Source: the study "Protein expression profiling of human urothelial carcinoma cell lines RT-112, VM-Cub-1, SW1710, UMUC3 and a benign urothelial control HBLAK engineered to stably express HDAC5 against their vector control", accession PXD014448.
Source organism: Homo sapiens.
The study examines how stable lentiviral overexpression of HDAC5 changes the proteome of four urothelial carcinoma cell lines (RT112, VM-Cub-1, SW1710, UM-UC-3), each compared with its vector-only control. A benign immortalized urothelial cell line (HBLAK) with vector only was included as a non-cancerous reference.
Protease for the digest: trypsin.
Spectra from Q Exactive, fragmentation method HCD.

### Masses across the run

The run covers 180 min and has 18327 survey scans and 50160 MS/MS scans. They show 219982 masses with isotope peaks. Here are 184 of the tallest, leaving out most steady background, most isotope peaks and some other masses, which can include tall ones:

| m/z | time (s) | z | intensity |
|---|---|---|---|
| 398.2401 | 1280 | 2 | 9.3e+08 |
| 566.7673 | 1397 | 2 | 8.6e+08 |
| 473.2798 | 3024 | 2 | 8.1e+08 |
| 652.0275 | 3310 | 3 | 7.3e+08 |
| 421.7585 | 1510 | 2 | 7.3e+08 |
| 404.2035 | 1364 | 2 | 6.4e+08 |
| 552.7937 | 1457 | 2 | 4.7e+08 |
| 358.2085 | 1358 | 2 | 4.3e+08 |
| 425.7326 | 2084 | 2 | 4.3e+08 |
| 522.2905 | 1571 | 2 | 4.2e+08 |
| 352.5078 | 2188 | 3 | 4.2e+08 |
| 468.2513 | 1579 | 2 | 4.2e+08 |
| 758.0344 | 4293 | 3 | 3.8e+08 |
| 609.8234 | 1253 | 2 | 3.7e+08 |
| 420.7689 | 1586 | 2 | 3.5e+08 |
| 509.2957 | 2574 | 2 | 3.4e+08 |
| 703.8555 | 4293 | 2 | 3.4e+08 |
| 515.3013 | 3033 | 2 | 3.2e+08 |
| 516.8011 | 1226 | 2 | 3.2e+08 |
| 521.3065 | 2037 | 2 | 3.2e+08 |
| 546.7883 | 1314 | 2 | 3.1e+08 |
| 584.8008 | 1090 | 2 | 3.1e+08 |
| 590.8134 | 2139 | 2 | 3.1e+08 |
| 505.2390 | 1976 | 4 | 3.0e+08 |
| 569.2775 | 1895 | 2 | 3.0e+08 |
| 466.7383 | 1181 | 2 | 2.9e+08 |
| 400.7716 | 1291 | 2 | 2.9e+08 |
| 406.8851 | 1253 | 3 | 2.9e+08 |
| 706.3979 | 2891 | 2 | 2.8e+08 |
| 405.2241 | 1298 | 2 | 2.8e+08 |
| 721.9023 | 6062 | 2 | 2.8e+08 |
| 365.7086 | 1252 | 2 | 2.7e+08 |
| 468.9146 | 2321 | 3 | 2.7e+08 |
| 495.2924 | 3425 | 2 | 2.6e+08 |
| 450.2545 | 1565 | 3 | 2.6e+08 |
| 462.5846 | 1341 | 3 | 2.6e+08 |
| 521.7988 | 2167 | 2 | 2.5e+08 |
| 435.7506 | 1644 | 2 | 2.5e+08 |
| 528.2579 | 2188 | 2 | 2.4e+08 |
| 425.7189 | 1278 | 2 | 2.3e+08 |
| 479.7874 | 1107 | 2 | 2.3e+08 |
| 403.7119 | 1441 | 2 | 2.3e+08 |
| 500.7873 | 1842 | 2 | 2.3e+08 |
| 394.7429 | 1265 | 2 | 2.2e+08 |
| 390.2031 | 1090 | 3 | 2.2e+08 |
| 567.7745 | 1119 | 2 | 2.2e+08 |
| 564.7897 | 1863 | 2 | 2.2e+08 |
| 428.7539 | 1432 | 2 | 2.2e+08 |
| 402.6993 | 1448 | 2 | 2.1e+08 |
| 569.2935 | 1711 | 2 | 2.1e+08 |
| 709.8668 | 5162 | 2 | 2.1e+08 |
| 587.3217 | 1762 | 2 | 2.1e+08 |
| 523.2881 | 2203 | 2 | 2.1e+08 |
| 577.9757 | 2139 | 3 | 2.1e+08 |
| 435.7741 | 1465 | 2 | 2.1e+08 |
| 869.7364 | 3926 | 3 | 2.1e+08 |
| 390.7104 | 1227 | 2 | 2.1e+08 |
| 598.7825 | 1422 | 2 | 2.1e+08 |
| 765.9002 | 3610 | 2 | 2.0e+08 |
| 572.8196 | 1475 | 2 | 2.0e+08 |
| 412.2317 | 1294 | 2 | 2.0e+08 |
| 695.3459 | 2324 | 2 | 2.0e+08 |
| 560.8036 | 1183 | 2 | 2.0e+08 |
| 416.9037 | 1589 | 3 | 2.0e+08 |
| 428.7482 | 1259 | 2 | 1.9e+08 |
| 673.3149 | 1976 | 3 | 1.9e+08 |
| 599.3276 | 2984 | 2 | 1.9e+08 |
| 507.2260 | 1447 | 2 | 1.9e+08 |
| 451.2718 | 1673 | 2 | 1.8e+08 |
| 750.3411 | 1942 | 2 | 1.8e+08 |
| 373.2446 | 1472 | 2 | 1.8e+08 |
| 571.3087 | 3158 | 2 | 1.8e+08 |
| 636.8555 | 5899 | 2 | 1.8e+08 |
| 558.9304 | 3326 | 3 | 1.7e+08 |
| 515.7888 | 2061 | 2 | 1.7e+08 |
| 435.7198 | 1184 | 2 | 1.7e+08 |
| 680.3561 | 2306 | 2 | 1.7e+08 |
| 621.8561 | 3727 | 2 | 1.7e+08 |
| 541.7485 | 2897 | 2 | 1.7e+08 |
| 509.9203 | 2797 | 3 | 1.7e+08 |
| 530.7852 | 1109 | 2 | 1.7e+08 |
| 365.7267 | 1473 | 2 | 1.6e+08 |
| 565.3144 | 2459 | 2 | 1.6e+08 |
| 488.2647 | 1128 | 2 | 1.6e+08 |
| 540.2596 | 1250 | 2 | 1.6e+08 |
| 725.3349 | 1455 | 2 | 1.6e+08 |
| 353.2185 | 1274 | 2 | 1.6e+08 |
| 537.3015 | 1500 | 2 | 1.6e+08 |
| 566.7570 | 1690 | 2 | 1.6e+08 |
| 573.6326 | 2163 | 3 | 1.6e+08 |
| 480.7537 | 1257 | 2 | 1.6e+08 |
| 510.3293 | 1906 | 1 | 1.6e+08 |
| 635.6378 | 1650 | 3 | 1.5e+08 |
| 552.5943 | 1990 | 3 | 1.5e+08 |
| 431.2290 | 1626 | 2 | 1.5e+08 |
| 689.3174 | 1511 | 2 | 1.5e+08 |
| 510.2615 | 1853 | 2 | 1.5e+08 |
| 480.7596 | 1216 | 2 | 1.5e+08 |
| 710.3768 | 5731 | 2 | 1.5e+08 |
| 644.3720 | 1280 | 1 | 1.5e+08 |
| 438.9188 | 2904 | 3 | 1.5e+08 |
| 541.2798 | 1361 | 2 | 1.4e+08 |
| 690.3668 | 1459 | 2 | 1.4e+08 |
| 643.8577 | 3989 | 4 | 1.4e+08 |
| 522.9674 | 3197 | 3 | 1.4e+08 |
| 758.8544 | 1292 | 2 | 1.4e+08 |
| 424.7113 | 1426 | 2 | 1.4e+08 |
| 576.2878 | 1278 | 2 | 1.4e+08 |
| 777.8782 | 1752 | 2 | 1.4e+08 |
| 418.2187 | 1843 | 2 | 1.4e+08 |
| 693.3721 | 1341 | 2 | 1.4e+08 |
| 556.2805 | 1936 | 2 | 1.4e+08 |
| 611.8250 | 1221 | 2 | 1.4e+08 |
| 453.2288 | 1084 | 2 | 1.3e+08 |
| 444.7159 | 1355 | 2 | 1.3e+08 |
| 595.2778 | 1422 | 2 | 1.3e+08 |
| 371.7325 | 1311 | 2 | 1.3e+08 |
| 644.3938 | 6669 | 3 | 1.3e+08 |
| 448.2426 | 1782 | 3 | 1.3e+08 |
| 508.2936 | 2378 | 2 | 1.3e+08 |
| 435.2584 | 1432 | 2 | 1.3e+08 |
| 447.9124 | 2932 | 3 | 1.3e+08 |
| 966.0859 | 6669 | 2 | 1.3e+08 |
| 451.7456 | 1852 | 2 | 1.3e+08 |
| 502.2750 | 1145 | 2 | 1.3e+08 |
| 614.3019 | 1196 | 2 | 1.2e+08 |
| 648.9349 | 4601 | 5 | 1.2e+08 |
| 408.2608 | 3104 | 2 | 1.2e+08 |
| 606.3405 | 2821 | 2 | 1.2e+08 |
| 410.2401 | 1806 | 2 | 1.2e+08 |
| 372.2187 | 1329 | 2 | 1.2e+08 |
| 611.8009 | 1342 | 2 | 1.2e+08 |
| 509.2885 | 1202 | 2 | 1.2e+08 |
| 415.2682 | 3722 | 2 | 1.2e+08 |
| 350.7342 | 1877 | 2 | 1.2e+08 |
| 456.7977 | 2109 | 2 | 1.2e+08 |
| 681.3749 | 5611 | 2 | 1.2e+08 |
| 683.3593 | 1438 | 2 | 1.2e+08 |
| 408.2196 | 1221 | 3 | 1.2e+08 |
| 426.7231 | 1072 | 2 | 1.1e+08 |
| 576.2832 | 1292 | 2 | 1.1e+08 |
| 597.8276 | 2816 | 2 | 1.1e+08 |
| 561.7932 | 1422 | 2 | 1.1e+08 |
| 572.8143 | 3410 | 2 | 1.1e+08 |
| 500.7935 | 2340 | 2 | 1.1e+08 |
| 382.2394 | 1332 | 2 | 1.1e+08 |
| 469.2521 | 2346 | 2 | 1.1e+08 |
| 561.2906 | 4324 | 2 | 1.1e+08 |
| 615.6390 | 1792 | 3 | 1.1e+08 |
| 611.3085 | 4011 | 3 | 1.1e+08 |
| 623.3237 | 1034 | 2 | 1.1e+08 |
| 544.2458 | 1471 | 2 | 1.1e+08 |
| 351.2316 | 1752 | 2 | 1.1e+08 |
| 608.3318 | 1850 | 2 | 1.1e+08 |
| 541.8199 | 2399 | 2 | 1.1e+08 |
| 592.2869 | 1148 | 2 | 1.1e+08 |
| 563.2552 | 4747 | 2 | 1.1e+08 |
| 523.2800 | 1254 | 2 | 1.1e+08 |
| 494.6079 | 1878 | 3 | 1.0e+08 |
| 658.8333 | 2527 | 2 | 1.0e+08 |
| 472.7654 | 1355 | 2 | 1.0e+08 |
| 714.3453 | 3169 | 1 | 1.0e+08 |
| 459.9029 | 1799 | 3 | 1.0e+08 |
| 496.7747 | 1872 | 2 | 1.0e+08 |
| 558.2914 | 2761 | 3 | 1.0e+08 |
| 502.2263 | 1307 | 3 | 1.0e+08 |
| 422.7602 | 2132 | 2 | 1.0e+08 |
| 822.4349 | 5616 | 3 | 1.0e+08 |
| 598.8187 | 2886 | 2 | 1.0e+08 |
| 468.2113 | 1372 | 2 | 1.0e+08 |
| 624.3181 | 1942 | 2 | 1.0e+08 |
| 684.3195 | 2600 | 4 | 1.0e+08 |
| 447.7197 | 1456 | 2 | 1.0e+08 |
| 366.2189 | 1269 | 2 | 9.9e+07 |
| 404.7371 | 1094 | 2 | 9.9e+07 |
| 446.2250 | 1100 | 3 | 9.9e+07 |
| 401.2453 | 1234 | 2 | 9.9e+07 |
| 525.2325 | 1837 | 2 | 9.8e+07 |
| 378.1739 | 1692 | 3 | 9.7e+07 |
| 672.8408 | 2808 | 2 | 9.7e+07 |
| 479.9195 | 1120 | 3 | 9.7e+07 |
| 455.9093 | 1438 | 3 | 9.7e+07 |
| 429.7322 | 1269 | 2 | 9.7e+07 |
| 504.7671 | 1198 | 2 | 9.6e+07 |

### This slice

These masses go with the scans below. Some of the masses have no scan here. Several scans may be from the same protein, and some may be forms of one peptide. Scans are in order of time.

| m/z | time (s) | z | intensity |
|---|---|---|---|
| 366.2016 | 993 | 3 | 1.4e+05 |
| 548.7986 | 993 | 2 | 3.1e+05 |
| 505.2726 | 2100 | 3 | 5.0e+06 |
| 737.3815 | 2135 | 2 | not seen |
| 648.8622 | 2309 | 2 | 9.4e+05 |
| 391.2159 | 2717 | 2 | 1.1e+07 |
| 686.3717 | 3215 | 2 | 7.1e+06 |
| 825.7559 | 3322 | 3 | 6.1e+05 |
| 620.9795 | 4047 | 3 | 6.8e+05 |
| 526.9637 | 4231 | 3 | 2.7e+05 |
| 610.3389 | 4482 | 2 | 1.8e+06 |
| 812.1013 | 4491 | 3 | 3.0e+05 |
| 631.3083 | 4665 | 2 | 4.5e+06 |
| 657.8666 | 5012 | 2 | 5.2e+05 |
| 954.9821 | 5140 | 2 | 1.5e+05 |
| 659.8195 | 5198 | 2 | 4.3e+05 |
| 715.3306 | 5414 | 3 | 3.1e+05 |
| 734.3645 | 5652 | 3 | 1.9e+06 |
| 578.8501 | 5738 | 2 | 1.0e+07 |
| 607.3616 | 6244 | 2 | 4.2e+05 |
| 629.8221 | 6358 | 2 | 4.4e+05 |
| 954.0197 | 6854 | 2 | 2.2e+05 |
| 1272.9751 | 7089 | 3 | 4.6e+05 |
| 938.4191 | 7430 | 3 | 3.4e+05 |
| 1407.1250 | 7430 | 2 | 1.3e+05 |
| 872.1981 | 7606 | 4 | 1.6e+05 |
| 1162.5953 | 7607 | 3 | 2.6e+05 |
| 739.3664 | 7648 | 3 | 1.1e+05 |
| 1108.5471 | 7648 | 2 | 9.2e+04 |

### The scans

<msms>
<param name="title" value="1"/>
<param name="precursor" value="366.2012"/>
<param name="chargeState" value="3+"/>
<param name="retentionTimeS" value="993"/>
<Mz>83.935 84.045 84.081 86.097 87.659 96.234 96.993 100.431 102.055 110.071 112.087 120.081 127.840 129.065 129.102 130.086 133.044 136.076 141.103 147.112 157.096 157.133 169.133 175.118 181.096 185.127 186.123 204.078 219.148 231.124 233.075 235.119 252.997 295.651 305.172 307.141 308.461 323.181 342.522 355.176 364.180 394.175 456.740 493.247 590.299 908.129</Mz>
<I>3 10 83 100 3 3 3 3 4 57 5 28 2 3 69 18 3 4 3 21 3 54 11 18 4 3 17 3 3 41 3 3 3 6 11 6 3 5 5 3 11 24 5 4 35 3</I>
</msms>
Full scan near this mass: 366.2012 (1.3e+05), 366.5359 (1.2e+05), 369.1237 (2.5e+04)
Annotation:
84.081: K-NH3 immonium
86.097: L/I immonium
110.071: H immonium
129.102: y(1)-H2O
130.086: y(1)-NH3
133.044: C(cam) immonium
147.112: y(1)
157.133: a(2)
185.127: b(2)
186.123: int GK
235.119: int HP
295.651: y(5)²⁺
307.141: y(2)
323.181: int GKH
342.522: y(9)³⁺
355.176: y(6)-H2O²⁺
364.180: y(6)²⁺
394.175: y(3)
456.740: y(8)²⁺
493.247: y(4)
590.299: y(5)
Best hit: ALGKHPVSC(cam)K
Conf.: 99%
Close rivals: none in contention

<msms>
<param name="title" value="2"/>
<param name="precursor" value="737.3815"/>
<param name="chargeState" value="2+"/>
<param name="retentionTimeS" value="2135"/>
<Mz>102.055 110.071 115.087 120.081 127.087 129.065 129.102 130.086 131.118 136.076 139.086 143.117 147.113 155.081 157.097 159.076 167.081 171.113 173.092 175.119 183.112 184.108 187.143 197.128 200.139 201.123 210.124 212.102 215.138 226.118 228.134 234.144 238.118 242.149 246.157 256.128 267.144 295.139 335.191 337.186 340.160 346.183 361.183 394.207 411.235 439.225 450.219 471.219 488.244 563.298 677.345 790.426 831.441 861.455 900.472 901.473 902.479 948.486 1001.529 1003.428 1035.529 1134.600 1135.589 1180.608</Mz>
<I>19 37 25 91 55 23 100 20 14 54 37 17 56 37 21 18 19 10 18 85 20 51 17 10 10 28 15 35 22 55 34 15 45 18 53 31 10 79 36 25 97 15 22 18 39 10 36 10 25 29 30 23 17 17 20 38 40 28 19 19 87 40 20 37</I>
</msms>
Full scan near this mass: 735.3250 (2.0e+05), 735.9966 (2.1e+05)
Annotation:
129.102: y(1)-H2O
130.086: y(1)-NH3
147.113: y(1)
184.108: a(2)
212.102: b(2)
234.144: y(2)
335.191: y(3)
340.160: b(3)
411.235: a(4)
439.225: b(4)
450.219: y(4)
563.298: y(5)
677.345: y(6)
790.426: y(7)
861.455: y(8)
948.486: y(9)
1035.529: y(10)
1134.600: y(11)
Best hit: (cam)-GPQVSSALNLDTSK
Conf.: 70%
Close rivals: none in contention

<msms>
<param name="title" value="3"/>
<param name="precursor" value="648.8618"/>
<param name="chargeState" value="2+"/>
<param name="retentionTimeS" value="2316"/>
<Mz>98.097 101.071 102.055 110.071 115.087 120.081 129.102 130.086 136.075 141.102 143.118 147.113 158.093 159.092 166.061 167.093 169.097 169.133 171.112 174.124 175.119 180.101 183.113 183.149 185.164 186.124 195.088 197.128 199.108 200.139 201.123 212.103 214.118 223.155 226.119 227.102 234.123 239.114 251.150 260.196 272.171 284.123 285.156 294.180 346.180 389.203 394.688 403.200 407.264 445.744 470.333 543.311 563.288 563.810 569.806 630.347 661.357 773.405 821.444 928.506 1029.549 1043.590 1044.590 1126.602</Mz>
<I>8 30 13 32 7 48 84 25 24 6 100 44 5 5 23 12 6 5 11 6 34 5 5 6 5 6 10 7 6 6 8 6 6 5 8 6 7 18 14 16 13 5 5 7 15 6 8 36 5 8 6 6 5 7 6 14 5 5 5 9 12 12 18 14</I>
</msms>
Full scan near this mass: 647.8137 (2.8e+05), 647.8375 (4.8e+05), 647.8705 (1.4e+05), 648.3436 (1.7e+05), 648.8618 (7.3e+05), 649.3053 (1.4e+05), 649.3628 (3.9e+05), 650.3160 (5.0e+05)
Annotation:
101.071: Q immonium
102.055: E immonium
129.102: y(1)-H2O
130.086: y(1)-NH3
143.118: a(1)
147.113: y(1)
171.112: b(1)
260.196: y(2)
284.123: int GPE
543.311: y(5)
563.810: y(11)²⁺
630.347: y(6)
928.506: y(9)
1029.549: y(10)
1126.602: y(11)
Best hit: (cam)-LPTGQISGPEIK
Conf.: 90%
Close rivals: none in contention

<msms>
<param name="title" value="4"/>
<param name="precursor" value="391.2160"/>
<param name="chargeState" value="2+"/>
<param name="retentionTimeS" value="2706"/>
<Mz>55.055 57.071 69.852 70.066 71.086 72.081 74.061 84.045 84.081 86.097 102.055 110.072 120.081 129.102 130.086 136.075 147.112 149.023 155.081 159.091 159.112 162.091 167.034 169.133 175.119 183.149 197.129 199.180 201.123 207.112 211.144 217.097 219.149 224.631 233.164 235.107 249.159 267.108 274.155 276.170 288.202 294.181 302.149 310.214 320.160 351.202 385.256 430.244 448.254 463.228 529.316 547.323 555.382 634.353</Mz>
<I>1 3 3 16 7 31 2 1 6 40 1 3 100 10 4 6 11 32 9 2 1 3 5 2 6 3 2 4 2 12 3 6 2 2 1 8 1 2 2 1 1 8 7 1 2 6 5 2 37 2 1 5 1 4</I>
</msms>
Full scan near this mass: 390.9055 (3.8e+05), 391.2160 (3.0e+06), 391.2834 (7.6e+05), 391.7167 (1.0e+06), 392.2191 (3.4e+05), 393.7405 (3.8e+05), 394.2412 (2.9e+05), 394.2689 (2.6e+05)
Annotation:
70.066: P immonium
72.081: V immonium
84.081: K-NH3 immonium
120.081: F immonium
129.102: y(1)-H2O
130.086: y(1)-NH3
147.112: y(1)
155.081: int PG
169.133: int VP-CO
197.129: int VP
207.112: a(2)
217.097: b(2)-H2O
224.631: y(4)²⁺
235.107: b(2)
276.170: y(2)-H2O
294.181: y(2)
302.149: int PGF
351.202: y(3)
430.244: y(4)-H2O
448.254: y(4)
547.323: y(5)
634.353: y(6)
Best hit: FSVPGFK
Conf.: 99%
Close rivals: none in contention

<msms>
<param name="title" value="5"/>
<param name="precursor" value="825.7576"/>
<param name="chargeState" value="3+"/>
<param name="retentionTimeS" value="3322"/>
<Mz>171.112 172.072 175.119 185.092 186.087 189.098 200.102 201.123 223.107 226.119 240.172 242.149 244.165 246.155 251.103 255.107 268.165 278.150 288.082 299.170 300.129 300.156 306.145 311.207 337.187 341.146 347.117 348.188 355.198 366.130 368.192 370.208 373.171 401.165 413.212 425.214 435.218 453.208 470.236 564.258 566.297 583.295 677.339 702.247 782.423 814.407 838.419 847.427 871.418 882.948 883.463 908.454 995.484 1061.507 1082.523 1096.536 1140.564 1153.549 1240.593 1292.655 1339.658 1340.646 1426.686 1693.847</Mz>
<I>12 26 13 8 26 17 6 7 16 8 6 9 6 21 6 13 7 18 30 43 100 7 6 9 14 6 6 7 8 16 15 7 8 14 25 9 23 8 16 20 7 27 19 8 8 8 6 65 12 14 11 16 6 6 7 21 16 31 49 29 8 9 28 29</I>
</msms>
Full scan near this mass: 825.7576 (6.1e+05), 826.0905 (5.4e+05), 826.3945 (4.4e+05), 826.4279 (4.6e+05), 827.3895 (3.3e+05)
Annotation:
171.112: int IG
172.072: b(2)
186.087: int GQ
200.102: int QA
201.123: int LS
226.119: int PQ
242.149: int QI
268.165: int PGL
299.170: int GQI
300.129: b(3)
348.188: y(4)
355.198: int PGLS
370.208: int GLQA
413.212: b(4)
435.218: y(5)
453.208: b(5)-NH3
470.236: b(5)
564.258: y(6)
566.297: b(6)-NH3
677.339: y(7)
782.423: b(8)
814.407: y(8)
838.419: y(18)-H2O²⁺
847.427: y(18)²⁺
871.418: y(9)
882.948: y(19)²⁺
1096.536: y(11)
1153.549: y(12)
1240.593: y(13)
1339.658: y(14)
1426.686: y(15)
1693.847: y(18)
Best hit: (cam)-GGQIGLQAPGLSVSGPQGHLESGSGK
Conf.: 70%
Close rivals: none in contention

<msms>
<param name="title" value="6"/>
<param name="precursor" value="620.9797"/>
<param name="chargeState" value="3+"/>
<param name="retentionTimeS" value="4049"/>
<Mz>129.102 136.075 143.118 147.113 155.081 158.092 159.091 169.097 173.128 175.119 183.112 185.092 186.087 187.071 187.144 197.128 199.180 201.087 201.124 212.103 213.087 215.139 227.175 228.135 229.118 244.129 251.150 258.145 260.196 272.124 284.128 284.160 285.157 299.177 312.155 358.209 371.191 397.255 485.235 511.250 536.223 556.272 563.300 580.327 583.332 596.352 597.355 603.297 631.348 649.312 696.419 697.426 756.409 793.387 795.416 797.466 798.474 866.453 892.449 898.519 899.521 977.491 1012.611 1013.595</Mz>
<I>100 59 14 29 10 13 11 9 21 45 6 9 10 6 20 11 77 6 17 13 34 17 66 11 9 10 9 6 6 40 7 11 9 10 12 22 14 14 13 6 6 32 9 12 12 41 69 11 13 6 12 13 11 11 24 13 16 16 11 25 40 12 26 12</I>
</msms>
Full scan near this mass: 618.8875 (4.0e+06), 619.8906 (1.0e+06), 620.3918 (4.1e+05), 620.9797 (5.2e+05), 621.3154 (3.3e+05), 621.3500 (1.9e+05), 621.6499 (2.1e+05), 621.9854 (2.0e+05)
Annotation:
129.102: a(1)
147.113: y(1)
159.091: W immonium
244.129: a(2)
260.196: y(2)
272.124: b(2)
285.157: int VNA
312.155: int PDV
371.191: b(3)
397.255: y(3)
485.235: b(4)
511.250: int PDVQA
536.223: int PDWH
556.272: b(5)
583.332: y(4)
649.312: int PDWHL
795.416: y(6)
866.453: y(7)
977.491: y(8)-NH3
Best hit: (cam)-VDVNAPDVQAPDWHLK
Conf.: 75%
Close rivals: none in contention

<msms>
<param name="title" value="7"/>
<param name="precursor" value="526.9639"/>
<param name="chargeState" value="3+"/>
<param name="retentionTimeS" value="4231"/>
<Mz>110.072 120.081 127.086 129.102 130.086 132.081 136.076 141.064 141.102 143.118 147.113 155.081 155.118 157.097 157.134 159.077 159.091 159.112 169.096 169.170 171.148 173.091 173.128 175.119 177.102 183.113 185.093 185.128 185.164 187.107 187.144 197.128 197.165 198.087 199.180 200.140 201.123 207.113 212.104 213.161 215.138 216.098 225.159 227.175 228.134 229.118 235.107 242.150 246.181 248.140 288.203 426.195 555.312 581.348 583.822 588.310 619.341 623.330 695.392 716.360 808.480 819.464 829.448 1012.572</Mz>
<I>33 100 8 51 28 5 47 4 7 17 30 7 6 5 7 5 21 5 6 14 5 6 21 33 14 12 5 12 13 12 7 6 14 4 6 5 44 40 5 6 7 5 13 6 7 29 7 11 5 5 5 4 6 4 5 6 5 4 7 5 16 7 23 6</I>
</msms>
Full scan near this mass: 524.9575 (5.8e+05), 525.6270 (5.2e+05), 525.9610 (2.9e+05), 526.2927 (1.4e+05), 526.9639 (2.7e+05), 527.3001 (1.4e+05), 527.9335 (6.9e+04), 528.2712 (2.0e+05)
Annotation:
110.072: H immonium
120.081: F immonium
175.119: y(1)
201.123: a(2)
212.104: int GPG
229.118: b(2)
242.150: int IAG
288.203: y(2)
555.312: y(9)²⁺
581.348: y(4)
583.822: y(10)²⁺
619.341: y(11)²⁺
695.392: y(5)
808.480: y(6)
1012.572: y(8)
Best hit: VEIAGPGFINVH(cam)LR
Conf.: 75%
Close rivals: none in contention

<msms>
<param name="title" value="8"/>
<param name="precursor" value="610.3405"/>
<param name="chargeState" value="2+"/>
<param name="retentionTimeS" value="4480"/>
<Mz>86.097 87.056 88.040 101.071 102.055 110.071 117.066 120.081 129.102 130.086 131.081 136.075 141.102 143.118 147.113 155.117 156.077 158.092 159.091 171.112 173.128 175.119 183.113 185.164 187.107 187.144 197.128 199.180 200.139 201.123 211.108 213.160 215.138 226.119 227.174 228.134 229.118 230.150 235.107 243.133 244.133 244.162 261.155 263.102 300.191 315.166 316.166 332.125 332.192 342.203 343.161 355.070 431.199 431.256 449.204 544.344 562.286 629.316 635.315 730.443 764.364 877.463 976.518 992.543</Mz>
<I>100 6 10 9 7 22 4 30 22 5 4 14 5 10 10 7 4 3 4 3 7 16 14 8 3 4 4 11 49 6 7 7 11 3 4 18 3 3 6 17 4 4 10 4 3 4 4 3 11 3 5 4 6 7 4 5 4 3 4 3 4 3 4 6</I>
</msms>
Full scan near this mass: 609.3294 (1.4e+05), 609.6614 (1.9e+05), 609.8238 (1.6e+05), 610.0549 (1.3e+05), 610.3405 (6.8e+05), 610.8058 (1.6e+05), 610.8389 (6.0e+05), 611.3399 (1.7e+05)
Annotation:
86.097: L/I immonium
87.056: a(1)
88.040: D immonium
120.081: F immonium
129.102: y(1)-H2O
130.086: y(1)-NH3
143.118: int VA-CO
147.113: y(1)
171.112: int VA
185.164: int VI-CO
187.107: int SV
200.139: a(2)
201.123: int LD-CO
211.108: b(2)-NH3
213.160: int VI
228.134: b(2)
229.118: int LD
235.107: int FS
261.155: y(2)
263.102: int DF
300.191: int SVI
315.166: a(3)
332.192: y(3)
343.161: b(3)
431.256: y(4)
449.204: int DFSV
544.344: y(5)
730.443: y(7)
992.543: y(9)
Best hit: NLDFSVIVANK
Conf.: 99%
Close rivals: none in contention

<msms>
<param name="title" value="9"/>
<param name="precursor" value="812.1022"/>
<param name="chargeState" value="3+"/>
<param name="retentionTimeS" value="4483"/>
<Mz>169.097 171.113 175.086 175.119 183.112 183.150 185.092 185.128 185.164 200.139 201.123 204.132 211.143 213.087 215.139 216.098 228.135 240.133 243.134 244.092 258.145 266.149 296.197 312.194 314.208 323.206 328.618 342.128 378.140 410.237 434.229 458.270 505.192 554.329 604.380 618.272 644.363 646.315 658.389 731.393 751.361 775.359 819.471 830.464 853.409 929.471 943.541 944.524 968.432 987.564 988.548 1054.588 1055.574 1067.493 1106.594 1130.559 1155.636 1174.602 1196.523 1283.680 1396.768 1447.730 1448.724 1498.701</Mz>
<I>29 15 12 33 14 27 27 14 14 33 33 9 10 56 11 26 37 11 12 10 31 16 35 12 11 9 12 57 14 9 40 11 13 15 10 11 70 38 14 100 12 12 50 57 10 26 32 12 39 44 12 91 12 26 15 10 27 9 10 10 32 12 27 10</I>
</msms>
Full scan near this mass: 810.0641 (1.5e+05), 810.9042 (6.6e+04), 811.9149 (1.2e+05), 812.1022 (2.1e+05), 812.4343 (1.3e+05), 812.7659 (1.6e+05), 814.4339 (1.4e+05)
Annotation:
216.098: b(2)
240.133: int APA
258.145: y(2)-H2O
266.149: int PPA
312.194: int PIT
342.128: int PDE
410.237: b(8)²⁺
434.229: y(4)
505.192: int PDEY
554.329: b(5)
618.272: int PDEYL
644.363: y(6)
731.393: y(7)
751.361: y(14)-NH3²⁺
819.471: b(8)
830.464: y(8)
943.541: y(9)
987.564: b(10)
1106.594: y(10)
1447.730: y(13)
Best hit: (cam)-ASKPLPPAPAPDEYLVSPITGEK
Conf.: 30%
Close rivals: none in contention

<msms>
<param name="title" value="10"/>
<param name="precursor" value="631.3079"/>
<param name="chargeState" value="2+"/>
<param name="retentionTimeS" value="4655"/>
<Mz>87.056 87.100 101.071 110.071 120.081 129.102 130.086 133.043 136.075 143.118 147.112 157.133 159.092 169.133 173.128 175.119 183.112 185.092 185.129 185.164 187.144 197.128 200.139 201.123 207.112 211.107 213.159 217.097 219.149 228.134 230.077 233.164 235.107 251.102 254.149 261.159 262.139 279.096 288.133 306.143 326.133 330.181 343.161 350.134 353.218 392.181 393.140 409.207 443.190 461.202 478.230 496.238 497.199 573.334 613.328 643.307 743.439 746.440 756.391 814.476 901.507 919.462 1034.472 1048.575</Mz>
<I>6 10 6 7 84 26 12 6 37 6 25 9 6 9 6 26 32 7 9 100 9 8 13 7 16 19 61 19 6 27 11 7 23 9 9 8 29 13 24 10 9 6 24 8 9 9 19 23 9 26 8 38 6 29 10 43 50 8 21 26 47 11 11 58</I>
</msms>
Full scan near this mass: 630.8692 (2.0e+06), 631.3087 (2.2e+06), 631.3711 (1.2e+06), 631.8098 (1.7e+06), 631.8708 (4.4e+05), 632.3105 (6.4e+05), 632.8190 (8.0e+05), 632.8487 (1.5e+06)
Annotation:
87.056: N immonium
120.081: F immonium
129.102: y(1)-H2O
130.086: y(1)-NH3
136.075: Y immonium
147.112: y(1)
200.139: a(2)
211.107: b(2)-NH3
228.134: b(2)
262.139: y(2)
326.133: b(3)-NH3
343.161: b(3)
350.134: int SFD
392.181: y(3)-NH3
393.140: int NDY
409.207: y(3)
478.230: y(4)-H2O
496.238: y(4)
497.199: int FSFD
643.307: y(5)
756.391: y(6)
919.462: y(7)
1034.472: y(8)
Best hit: LNDYIFSFDK
Conf.: 99%
Close rivals: none in contention

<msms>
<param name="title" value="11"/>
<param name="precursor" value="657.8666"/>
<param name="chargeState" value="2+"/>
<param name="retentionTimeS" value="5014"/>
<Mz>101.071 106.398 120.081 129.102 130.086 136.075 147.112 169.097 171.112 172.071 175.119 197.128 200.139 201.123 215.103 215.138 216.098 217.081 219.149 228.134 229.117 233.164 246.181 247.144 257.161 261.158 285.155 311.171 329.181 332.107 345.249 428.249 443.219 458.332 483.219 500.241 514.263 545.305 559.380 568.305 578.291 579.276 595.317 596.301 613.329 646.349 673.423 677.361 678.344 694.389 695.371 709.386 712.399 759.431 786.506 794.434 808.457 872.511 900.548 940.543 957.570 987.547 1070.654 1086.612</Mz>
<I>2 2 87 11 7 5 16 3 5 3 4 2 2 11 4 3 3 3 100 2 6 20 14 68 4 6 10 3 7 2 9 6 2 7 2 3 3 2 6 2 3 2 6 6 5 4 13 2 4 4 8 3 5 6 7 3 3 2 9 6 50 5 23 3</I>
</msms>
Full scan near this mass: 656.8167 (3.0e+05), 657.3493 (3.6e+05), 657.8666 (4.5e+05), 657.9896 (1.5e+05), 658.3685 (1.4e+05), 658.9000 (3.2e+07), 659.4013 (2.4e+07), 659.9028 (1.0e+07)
Annotation:
101.071: Q immonium
175.119: y(1)
201.123: a(2)
229.117: b(2)
428.249: y(7)-NH3²⁺
443.219: b(4)
545.305: y(4)
646.349: y(5)
759.431: y(6)
872.511: y(7)
987.547: y(8)
1086.612: y(9)
Best hit: EVVDILTEQLR
Conf.: 90%
Close rivals: none in contention

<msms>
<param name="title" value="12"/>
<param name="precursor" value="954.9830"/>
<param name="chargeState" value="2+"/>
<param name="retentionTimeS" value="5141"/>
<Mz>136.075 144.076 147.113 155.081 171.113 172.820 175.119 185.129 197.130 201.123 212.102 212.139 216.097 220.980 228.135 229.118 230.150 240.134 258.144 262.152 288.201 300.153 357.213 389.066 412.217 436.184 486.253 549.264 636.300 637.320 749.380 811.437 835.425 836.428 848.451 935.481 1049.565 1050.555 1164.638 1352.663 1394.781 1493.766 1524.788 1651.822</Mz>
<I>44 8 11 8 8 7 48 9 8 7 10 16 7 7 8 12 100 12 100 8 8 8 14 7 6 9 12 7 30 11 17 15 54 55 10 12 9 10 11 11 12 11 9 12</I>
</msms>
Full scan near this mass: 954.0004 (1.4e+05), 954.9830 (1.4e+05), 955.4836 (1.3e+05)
Annotation:
147.113: y(1)
201.123: int LS
229.118: int VE
230.150: a(2)
240.134: b(2)-H2O
258.144: b(2)
300.153: int VEA
357.213: b(3)
436.184: y(3)
486.253: b(4)
549.264: y(4)
636.300: y(5)
749.380: y(6)
848.451: y(7)
935.481: y(8)
1352.663: y(13)
1651.822: y(16)
Best hit: (cam)-SLVEASSSGVSVLSLC(cam)EK
Conf.: 75%
Close rivals: none in contention

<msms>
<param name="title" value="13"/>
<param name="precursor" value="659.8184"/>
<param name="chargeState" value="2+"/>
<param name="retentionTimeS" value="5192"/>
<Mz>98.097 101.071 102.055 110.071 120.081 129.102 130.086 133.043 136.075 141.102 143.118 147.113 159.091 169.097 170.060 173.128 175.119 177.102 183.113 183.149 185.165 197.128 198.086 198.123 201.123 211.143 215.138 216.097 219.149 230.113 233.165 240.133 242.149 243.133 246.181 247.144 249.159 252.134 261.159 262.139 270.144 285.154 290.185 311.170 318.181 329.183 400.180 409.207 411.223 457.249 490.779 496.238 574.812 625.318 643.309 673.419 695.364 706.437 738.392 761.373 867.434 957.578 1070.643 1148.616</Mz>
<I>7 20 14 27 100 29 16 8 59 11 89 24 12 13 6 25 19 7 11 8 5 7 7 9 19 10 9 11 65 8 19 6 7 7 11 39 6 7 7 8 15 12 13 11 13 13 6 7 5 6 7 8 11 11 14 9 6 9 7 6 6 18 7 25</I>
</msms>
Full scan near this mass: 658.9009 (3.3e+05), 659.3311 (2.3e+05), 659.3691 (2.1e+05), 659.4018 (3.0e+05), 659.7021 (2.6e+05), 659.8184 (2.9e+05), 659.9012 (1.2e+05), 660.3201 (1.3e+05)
Against scan 10, this peptide measures about 57.02 Da heavier. The peaks in common include scan 10's y(1), y(2), y(3), y(4) and y(5). Moved by the same mass: scan 10's b(2) to 285.154, b(3) to 400.180.
Annotation:
120.081: F immonium
129.102: y(1)-H2O
130.086: y(1)-NH3
136.075: Y immonium
143.118: a(1)
147.113: y(1)
262.139: y(2)
285.154: b(2)
400.180: b(3)
409.207: y(3)
496.238: y(4)
643.309: y(5)
Best hit: (cam)-LNDYIFSFDK
Conf.: 75%
Close rivals: none in contention

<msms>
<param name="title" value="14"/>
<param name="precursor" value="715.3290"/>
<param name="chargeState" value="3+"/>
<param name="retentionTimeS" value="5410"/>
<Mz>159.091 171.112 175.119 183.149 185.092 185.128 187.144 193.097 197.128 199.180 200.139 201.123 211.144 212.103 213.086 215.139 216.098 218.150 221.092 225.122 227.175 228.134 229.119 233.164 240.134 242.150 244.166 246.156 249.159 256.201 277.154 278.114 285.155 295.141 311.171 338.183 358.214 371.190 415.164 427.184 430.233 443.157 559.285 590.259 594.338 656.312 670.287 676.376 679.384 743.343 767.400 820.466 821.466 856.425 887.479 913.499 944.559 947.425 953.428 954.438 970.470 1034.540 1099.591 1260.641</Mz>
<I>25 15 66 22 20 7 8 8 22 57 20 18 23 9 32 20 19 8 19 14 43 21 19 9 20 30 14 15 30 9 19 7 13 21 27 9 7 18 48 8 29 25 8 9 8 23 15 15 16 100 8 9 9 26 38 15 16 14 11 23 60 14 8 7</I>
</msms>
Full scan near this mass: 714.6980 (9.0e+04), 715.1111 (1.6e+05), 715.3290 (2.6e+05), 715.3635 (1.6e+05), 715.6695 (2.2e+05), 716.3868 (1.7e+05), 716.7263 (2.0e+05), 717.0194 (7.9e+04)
Annotation:
200.139: y(2)-H2O
201.123: y(2)-NH3
212.103: b(2)
218.150: y(2)
430.233: y(4)
590.259: y(5)
947.425: y(8)
Best hit: (cam)-GPFVEAEVPDVDLEC(cam)PDAK
Conf.: 40%
Close rivals: none in contention

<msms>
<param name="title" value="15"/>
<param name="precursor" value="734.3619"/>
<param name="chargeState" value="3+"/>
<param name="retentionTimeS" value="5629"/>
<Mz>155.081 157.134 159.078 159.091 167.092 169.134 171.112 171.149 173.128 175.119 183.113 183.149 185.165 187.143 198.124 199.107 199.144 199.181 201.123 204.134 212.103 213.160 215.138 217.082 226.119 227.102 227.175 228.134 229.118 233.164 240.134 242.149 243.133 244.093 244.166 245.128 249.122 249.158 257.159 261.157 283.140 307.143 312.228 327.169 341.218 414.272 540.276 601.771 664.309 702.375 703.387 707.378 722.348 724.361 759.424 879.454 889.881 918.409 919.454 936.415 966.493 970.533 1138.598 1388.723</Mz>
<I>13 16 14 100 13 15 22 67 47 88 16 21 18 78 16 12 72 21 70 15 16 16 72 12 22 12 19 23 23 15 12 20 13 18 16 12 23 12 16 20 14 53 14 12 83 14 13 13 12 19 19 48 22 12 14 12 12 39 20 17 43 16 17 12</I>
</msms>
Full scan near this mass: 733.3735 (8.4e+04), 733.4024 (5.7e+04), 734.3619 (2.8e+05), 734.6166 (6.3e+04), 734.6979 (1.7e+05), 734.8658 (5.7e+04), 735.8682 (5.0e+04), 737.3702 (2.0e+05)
Annotation:
159.091: W immonium
175.119: y(1)
244.093: int EGG
245.128: y(2)-NH3
283.140: b(3)-H2O
664.309: b(6)
707.378: y(6)
879.454: y(8)
918.409: b(10)-H2O
936.415: b(10)
966.493: y(9)
Best hit: (cam)-VGSHPEGGASWLSTAANFLSR
Conf.: 25%
Close rivals: VGSH(cam)PEGGASWLSTAANFLSR - 5%

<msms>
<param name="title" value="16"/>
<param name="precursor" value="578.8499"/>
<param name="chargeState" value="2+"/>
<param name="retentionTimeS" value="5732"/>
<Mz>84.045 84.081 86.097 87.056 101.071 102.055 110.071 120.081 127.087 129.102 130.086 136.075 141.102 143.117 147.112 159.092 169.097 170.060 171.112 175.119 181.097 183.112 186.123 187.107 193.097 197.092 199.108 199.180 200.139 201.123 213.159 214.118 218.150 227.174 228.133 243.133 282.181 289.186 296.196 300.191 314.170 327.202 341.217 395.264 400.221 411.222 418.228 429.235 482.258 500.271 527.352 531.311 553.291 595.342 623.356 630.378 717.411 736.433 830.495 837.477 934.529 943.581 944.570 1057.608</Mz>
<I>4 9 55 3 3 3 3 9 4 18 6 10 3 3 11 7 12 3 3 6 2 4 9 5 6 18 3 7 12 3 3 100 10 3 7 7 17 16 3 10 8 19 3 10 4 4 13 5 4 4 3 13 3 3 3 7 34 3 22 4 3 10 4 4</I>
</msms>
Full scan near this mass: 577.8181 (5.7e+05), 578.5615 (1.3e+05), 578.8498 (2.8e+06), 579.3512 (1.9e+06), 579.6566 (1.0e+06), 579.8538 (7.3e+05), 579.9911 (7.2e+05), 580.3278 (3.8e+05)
Annotation:
84.045: E-H2O immonium
84.081: K-NH3 immonium
86.097: L/I immonium
87.056: N immonium
102.055: E immonium
129.102: y(1)-H2O
130.086: y(1)-NH3
147.112: y(1)
169.097: int SV-H2O
186.123: a(2)
187.107: int SV
197.092: b(2)-NH3
199.180: int LL-CO
200.139: y(2)-H2O
201.123: y(2)-NH3
213.159: int VL
214.118: b(2)
218.150: y(2)
227.174: int LL
228.133: int NL
243.133: int LE
282.181: int LSV-H2O
289.186: y(3)
300.191: int LSV
314.170: int LEA
327.202: b(3)
341.217: int NLL
400.221: y(4)-H2O
418.228: y(4)
429.235: int SVLE
531.311: y(5)
630.378: y(6)
717.411: y(7)
830.495: y(8)
943.581: y(9)
Best hit: VNLLSVLEAAK
Conf.: 99%
Close rivals: none in contention

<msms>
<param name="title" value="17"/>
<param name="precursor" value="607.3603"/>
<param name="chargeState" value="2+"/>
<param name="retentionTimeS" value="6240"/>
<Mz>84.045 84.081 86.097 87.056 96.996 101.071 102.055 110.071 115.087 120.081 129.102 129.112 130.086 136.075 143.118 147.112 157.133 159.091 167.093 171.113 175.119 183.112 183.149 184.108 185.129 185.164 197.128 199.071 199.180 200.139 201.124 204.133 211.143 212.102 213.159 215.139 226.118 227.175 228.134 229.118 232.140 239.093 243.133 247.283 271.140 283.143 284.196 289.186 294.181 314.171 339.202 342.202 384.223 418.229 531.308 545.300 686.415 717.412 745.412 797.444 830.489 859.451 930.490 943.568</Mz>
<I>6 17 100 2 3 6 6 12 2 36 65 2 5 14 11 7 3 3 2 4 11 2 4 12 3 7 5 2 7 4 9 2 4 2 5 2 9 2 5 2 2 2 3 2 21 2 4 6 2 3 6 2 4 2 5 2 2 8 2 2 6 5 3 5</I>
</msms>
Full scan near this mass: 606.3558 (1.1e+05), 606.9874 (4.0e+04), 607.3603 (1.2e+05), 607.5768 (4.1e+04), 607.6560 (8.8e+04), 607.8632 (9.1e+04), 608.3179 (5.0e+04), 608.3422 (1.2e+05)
Relative to scan 16, this peptide measures about 57.02 Da heavier. Recurring here: that scan's y(1), y(3), y(4), y(5), y(7) and y(8). Shifted by that mass: scan 16's b(2) to 271.140, b(3) to 384.223.
Annotation:
84.045: E-H2O immonium
84.081: K-NH3 immonium
86.097: L/I immonium
87.056: N immonium
102.055: E immonium
129.102: a(1)
130.086: y(1)-NH3
147.112: y(1)
185.164: int VL-CO
199.180: int LL-CO
200.139: y(2)-H2O
201.124: y(2)-NH3
213.159: int VL
215.139: int LE-CO
227.175: int LL
228.134: int NL
243.133: int LE
271.140: b(2)
289.186: y(3)
314.171: int LEA
342.202: int VLE
384.223: b(3)
418.229: y(4)
531.308: y(5)
717.412: y(7)
830.489: y(8)
Best hit: (cam)-VNLLSVLEAAK
Conf.: 75%
Close rivals: none in contention

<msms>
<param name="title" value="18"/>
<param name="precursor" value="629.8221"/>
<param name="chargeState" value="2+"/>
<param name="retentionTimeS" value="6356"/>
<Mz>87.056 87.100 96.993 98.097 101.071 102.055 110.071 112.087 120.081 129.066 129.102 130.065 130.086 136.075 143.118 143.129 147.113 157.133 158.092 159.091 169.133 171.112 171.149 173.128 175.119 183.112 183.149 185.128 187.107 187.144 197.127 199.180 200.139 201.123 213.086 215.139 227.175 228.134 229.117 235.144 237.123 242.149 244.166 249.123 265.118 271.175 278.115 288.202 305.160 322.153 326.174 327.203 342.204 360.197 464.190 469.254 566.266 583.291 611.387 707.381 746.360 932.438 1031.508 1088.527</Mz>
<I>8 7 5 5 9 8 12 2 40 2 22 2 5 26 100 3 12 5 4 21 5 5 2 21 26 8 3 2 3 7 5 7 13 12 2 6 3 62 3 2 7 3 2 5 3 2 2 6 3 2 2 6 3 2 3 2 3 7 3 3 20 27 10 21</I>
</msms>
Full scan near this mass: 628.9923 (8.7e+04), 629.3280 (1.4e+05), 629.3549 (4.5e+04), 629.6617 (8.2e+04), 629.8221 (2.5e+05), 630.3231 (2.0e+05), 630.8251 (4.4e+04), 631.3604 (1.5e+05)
Annotation:
87.056: N immonium
112.087: R-NH3 immonium
120.081: F immonium
136.075: Y immonium
143.118: a(1)
158.092: y(1)-NH3
159.091: W immonium
171.112: b(1)
175.119: y(1)
200.139: a(2)
228.134: b(2)
278.115: int YN
305.160: y(2)-NH3
327.203: b(3)
464.190: int WYN
469.254: y(3)
566.266: y(4)-NH3
583.291: y(4)
746.360: y(5)
932.438: y(6)
1031.508: y(7)
1088.527: y(8)
Best hit: (cam)-LGVWYNFFR
Conf.: 85%
Close rivals: none in contention

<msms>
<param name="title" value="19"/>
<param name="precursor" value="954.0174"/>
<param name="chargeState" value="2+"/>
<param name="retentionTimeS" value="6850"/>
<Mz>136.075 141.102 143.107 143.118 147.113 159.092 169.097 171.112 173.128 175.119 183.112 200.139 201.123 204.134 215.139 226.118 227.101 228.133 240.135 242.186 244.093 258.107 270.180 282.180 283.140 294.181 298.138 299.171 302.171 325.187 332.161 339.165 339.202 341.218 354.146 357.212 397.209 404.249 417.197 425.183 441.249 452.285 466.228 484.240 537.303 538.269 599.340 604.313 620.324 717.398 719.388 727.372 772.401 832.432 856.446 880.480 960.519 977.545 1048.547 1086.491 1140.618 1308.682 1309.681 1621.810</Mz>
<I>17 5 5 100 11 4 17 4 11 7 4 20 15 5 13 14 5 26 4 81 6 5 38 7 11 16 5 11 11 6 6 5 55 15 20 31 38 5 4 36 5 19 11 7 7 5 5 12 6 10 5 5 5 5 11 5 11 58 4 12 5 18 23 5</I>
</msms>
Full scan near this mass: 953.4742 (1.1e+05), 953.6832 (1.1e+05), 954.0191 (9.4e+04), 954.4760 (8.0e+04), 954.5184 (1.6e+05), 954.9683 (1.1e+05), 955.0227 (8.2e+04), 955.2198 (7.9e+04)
Annotation:
136.075: Y immonium
141.102: int PA-CO
143.118: a(1)
147.113: y(1)
169.097: int PA
171.112: b(1)
173.128: int SL-CO
183.112: int SL-H2O
200.139: int LN-CO
201.123: int SL
227.101: int EP
228.133: int LN
242.186: a(2)
270.180: b(2)
294.181: int PPV
298.138: int EPA
332.161: int PAY
339.202: b(3)-H2O
357.212: b(3)
441.249: int PPVF
452.285: b(4)-H2O
537.303: y(4)
538.269: int FYLN
599.340: b(5)
604.313: int PPVFY
717.398: int PPVFYL
880.480: y(7)
960.519: y(8)-NH3
977.545: y(8)
1140.618: y(9)
1308.682: y(11)
1309.681: y(11) iso1
Best hit: (cam)-IVSLEPAYPPVFYLNK
Conf.: 90%
Close rivals: none in contention

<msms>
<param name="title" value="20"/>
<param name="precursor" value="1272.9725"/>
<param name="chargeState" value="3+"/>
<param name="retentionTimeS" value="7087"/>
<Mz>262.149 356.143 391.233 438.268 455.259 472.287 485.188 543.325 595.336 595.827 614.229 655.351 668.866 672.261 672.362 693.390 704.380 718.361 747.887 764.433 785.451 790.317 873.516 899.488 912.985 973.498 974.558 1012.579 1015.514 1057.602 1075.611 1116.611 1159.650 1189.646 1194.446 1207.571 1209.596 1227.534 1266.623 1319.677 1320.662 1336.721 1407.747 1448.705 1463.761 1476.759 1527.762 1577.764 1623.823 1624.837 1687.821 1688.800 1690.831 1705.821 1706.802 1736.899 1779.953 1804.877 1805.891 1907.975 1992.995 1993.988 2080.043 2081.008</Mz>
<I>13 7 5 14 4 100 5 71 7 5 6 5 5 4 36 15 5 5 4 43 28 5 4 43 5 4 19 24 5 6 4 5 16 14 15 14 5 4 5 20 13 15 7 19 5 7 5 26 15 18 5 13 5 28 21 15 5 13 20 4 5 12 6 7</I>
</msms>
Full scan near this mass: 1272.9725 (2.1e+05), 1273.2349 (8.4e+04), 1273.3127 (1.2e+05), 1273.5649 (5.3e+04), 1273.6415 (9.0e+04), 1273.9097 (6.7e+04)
Annotation:
262.149: y(2)
455.259: y(4)-NH3
472.287: y(4)
543.325: y(5)
595.336: b(12)²⁺
655.351: y(6)-NH3
668.866: b(13)²⁺
672.362: y(6)
693.390: b(6)
704.380: b(14)²⁺
747.887: b(15)²⁺
764.433: b(7)
785.451: y(7)
899.488: y(8)
974.558: b(9)
1012.579: y(9)
1057.602: b(10)-H2O
1075.611: b(10)
1159.650: y(10)
1189.646: b(12)
1266.623: prec-H2O³⁺
1319.677: y(11)
1336.721: b(13)
1407.747: b(14)
1448.705: y(12)
1476.759: b(15)-H2O
1577.764: y(13)
1623.823: b(16)
1624.837: b(16) iso1
1687.821: y(14)-H2O
1688.800: y(14)-NH3
1705.821: y(14)
1736.899: b(17)
1804.877: y(15)
1805.891: y(15) iso1
1992.995: y(17)
1993.988: b(20)-H2O
2080.043: y(18)
Best hit: LLISHEAPLTGGFASEISSTVQEEC(cam)FLNLEAPISR picked at isotope +1
Conf.: 85%
Close rivals: none in contention

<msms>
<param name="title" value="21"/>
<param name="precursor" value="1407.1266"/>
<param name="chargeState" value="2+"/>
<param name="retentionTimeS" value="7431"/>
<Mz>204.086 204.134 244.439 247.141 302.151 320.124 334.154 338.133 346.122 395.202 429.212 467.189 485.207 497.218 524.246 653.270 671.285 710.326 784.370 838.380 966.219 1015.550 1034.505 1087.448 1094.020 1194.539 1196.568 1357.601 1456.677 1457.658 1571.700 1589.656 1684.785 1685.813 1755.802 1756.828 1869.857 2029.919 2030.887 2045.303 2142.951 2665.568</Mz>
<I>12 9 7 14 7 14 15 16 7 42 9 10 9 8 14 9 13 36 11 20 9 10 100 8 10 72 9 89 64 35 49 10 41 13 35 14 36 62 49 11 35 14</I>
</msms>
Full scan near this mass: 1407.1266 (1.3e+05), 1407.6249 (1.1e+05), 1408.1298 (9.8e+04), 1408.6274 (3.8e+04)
Annotation:
320.124: b(3)-H2O
334.154: int FW
338.133: b(3)
395.202: y(3)
467.189: b(4)-H2O
485.207: b(4)
497.218: int YFW
524.246: y(4)
653.270: b(5)-H2O
671.285: b(5)
710.326: y(5)
784.370: b(6)
838.380: y(6)
1034.505: y(8)
1194.539: y(9)
1357.601: b(11)
1456.677: b(12)
1571.700: y(12)
1684.785: y(13)
1755.802: y(14)
1869.857: y(15)
2029.919: y(16)
2142.951: y(17)
Best hit: SSYFWLC(cam)NALDVYC(cam)PVQWEYGR
Conf.: 99%
Close rivals: none in contention

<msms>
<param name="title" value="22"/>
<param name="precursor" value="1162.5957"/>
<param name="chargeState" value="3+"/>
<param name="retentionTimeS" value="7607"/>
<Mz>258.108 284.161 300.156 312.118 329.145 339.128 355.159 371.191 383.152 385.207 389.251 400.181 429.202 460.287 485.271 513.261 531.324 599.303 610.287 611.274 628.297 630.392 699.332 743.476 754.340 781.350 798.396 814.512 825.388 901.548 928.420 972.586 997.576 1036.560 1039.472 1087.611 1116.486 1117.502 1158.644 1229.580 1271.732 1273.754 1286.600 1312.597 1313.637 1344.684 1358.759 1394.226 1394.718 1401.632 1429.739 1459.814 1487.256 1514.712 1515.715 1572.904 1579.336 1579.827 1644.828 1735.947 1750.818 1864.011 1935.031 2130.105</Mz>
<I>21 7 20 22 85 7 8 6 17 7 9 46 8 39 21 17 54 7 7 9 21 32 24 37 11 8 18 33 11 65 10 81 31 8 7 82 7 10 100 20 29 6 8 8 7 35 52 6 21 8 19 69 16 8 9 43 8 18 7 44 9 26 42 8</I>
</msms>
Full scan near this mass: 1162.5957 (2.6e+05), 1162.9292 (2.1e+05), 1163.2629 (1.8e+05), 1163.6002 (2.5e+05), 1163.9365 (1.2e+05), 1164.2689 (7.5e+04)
Annotation:
258.108: int QE
300.156: int ALD
312.118: b(3)-NH3
329.145: b(3)
371.191: int ALDA
383.152: b(4)-NH3
389.251: y(3)
400.181: b(4)
460.287: y(4)
485.271: a(5)
513.261: b(5)
531.324: y(5)
610.287: b(6)-H2O
611.274: b(6)-NH3
628.297: b(6)
630.392: y(6)
699.332: b(7)
743.476: y(7)
798.396: b(8)
814.512: y(8)
901.548: y(9)
972.586: y(10)
1036.560: y(20)²⁺
1087.611: y(11)
1158.644: y(12)
1271.732: y(13)
1344.684: y(26)²⁺
1358.759: y(14)
1394.226: y(27)²⁺
1394.718: y(27)²⁺ iso1
1429.739: y(28)²⁺
1459.814: y(15)
1487.256: y(29)²⁺
1572.904: y(16)
1579.336: y(31)²⁺
1579.827: y(31)²⁺ iso1
1735.947: y(17)
1750.818: b(17)
1864.011: y(18)
1935.031: y(19)
Best hit: AQEALDAVSTLEEGHAQYLTSLADASALVAALTR
Conf.: 99%
Close rivals: none in contention

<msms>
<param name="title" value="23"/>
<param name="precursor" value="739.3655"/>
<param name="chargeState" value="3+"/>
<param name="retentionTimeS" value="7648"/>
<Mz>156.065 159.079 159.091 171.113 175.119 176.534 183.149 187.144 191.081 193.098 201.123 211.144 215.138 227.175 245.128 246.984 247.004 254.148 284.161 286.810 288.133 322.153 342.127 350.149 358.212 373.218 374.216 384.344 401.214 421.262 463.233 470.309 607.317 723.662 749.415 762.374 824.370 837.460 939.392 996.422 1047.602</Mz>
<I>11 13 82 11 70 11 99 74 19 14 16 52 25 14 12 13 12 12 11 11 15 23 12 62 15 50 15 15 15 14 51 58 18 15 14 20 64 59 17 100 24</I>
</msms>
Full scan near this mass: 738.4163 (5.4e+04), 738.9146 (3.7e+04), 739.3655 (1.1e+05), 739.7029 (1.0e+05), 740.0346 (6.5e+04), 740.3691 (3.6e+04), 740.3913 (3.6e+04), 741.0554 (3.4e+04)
Annotation:
159.091: W immonium
171.113: int LG
175.119: y(1)
183.149: int LP-CO
201.123: int SL
211.144: int LP
227.175: int LL
245.128: int FP
322.153: a(2)
350.149: b(2)
358.212: int PIF
373.218: y(3)
463.233: b(3)
607.317: y(5)
824.370: y(7)
939.392: y(8)
996.422: y(9)
Best hit: YWLLPIFSSLGDGC(cam)SFPTR
Conf.: 90%
Close rivals: none in contention

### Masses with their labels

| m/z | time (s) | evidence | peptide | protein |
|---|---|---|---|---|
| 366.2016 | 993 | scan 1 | ALGKHPVSC(cam)K | HADH |
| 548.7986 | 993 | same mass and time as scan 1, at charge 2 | ALGKHPVSC(cam)K | HADH |
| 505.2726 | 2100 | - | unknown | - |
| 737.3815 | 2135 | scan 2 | (cam)-GPQVSSALNLDTSK (uncertain) | AHNAK, if the peptide is right |
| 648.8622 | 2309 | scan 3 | (cam)-LPTGQISGPEIK | AHNAK |
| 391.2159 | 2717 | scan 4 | FSVPGFK | AHNAK |
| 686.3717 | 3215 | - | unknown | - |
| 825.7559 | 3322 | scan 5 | (cam)-GGQIGLQAPGLSVSGPQGHLESGSGK (uncertain) | AHNAK, if the peptide is right |
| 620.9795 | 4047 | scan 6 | (cam)-VDVNAPDVQAPDWHLK (uncertain) | AHNAK, if the peptide is right |
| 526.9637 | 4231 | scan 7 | VEIAGPGFINVH(cam)LR (uncertain) | RARS1, if the peptide is right |
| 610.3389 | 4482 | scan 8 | NLDFSVIVANK | DSG2 |
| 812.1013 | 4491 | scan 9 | (cam)-ASKPLPPAPAPDEYLVSPITGEK (only a guess) | SF3A1, if the peptide is right |
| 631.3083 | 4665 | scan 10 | LNDYIFSFDK | RARS1 |
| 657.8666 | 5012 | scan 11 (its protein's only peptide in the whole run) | EVVDILTEQLR | ULBP2 (rests on one peptide) |
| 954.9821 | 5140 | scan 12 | (cam)-SLVEASSSGVSVLSLC(cam)EK (uncertain) | PA2G4, if the peptide is right |
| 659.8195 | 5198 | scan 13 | (cam)-LNDYIFSFDK (uncertain) | RARS1, if the peptide is right |
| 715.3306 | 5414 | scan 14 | (cam)-GPFVEAEVPDVDLEC(cam)PDAK (only a guess) | AHNAK, if the peptide is right |
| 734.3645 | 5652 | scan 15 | (cam)-VGSHPEGGASWLSTAANFLSR (only a guess) | ARMC1, if the peptide is right |
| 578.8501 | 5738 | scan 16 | VNLLSVLEAAK | PRXL2A |
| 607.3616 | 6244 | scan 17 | (cam)-VNLLSVLEAAK (uncertain) | PRXL2A, if the peptide is right |
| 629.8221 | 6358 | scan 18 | (cam)-LGVWYNFFR | PRXL2A |
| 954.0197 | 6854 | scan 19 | (cam)-IVSLEPAYPPVFYLNK | DSG2 |
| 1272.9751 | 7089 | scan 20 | LLISHEAPLTGGFASEISSTVQEEC(cam)FLNLEAPISR picked at isotope +1 | BCKDHB |
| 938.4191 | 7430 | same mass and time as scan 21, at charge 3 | SSYFWLC(cam)NALDVYC(cam)PVQWEYGR | QARS1 |
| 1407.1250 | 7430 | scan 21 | SSYFWLC(cam)NALDVYC(cam)PVQWEYGR | QARS1 |
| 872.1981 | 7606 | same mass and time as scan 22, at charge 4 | AQEALDAVSTLEEGHAQYLTSLADASALVAALTR | HIP1R |
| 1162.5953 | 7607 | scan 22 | AQEALDAVSTLEEGHAQYLTSLADASALVAALTR | HIP1R |
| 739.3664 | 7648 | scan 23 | YWLLPIFSSLGDGC(cam)SFPTR | ZDHHC20 |
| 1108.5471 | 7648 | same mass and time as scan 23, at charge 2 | YWLLPIFSSLGDGC(cam)SFPTR | ZDHHC20 |

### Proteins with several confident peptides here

- Scans 3 and 4: 2 peptides of Neuroblast differentiation-associated protein AHNAK (AHNAK, Q09666). These scans cover residues 757-763 and 5513-5524 of its 5890 residues. Scans 2, 5, 6 and 14 may belong here too.
- Scans 8 and 19: 2 peptides of Desmoglein-2 (DSG2, Q14126). These scans cover residues 200-215 and 347-357 of its 1118 residues.
- Scans 16 and 18: 2 peptides of Peroxiredoxin-like 2A (PRXL2A, Q9BRX8). These scans cover residues 156-164 and 207-217 of its 229 residues. Scan 17 may belong here too.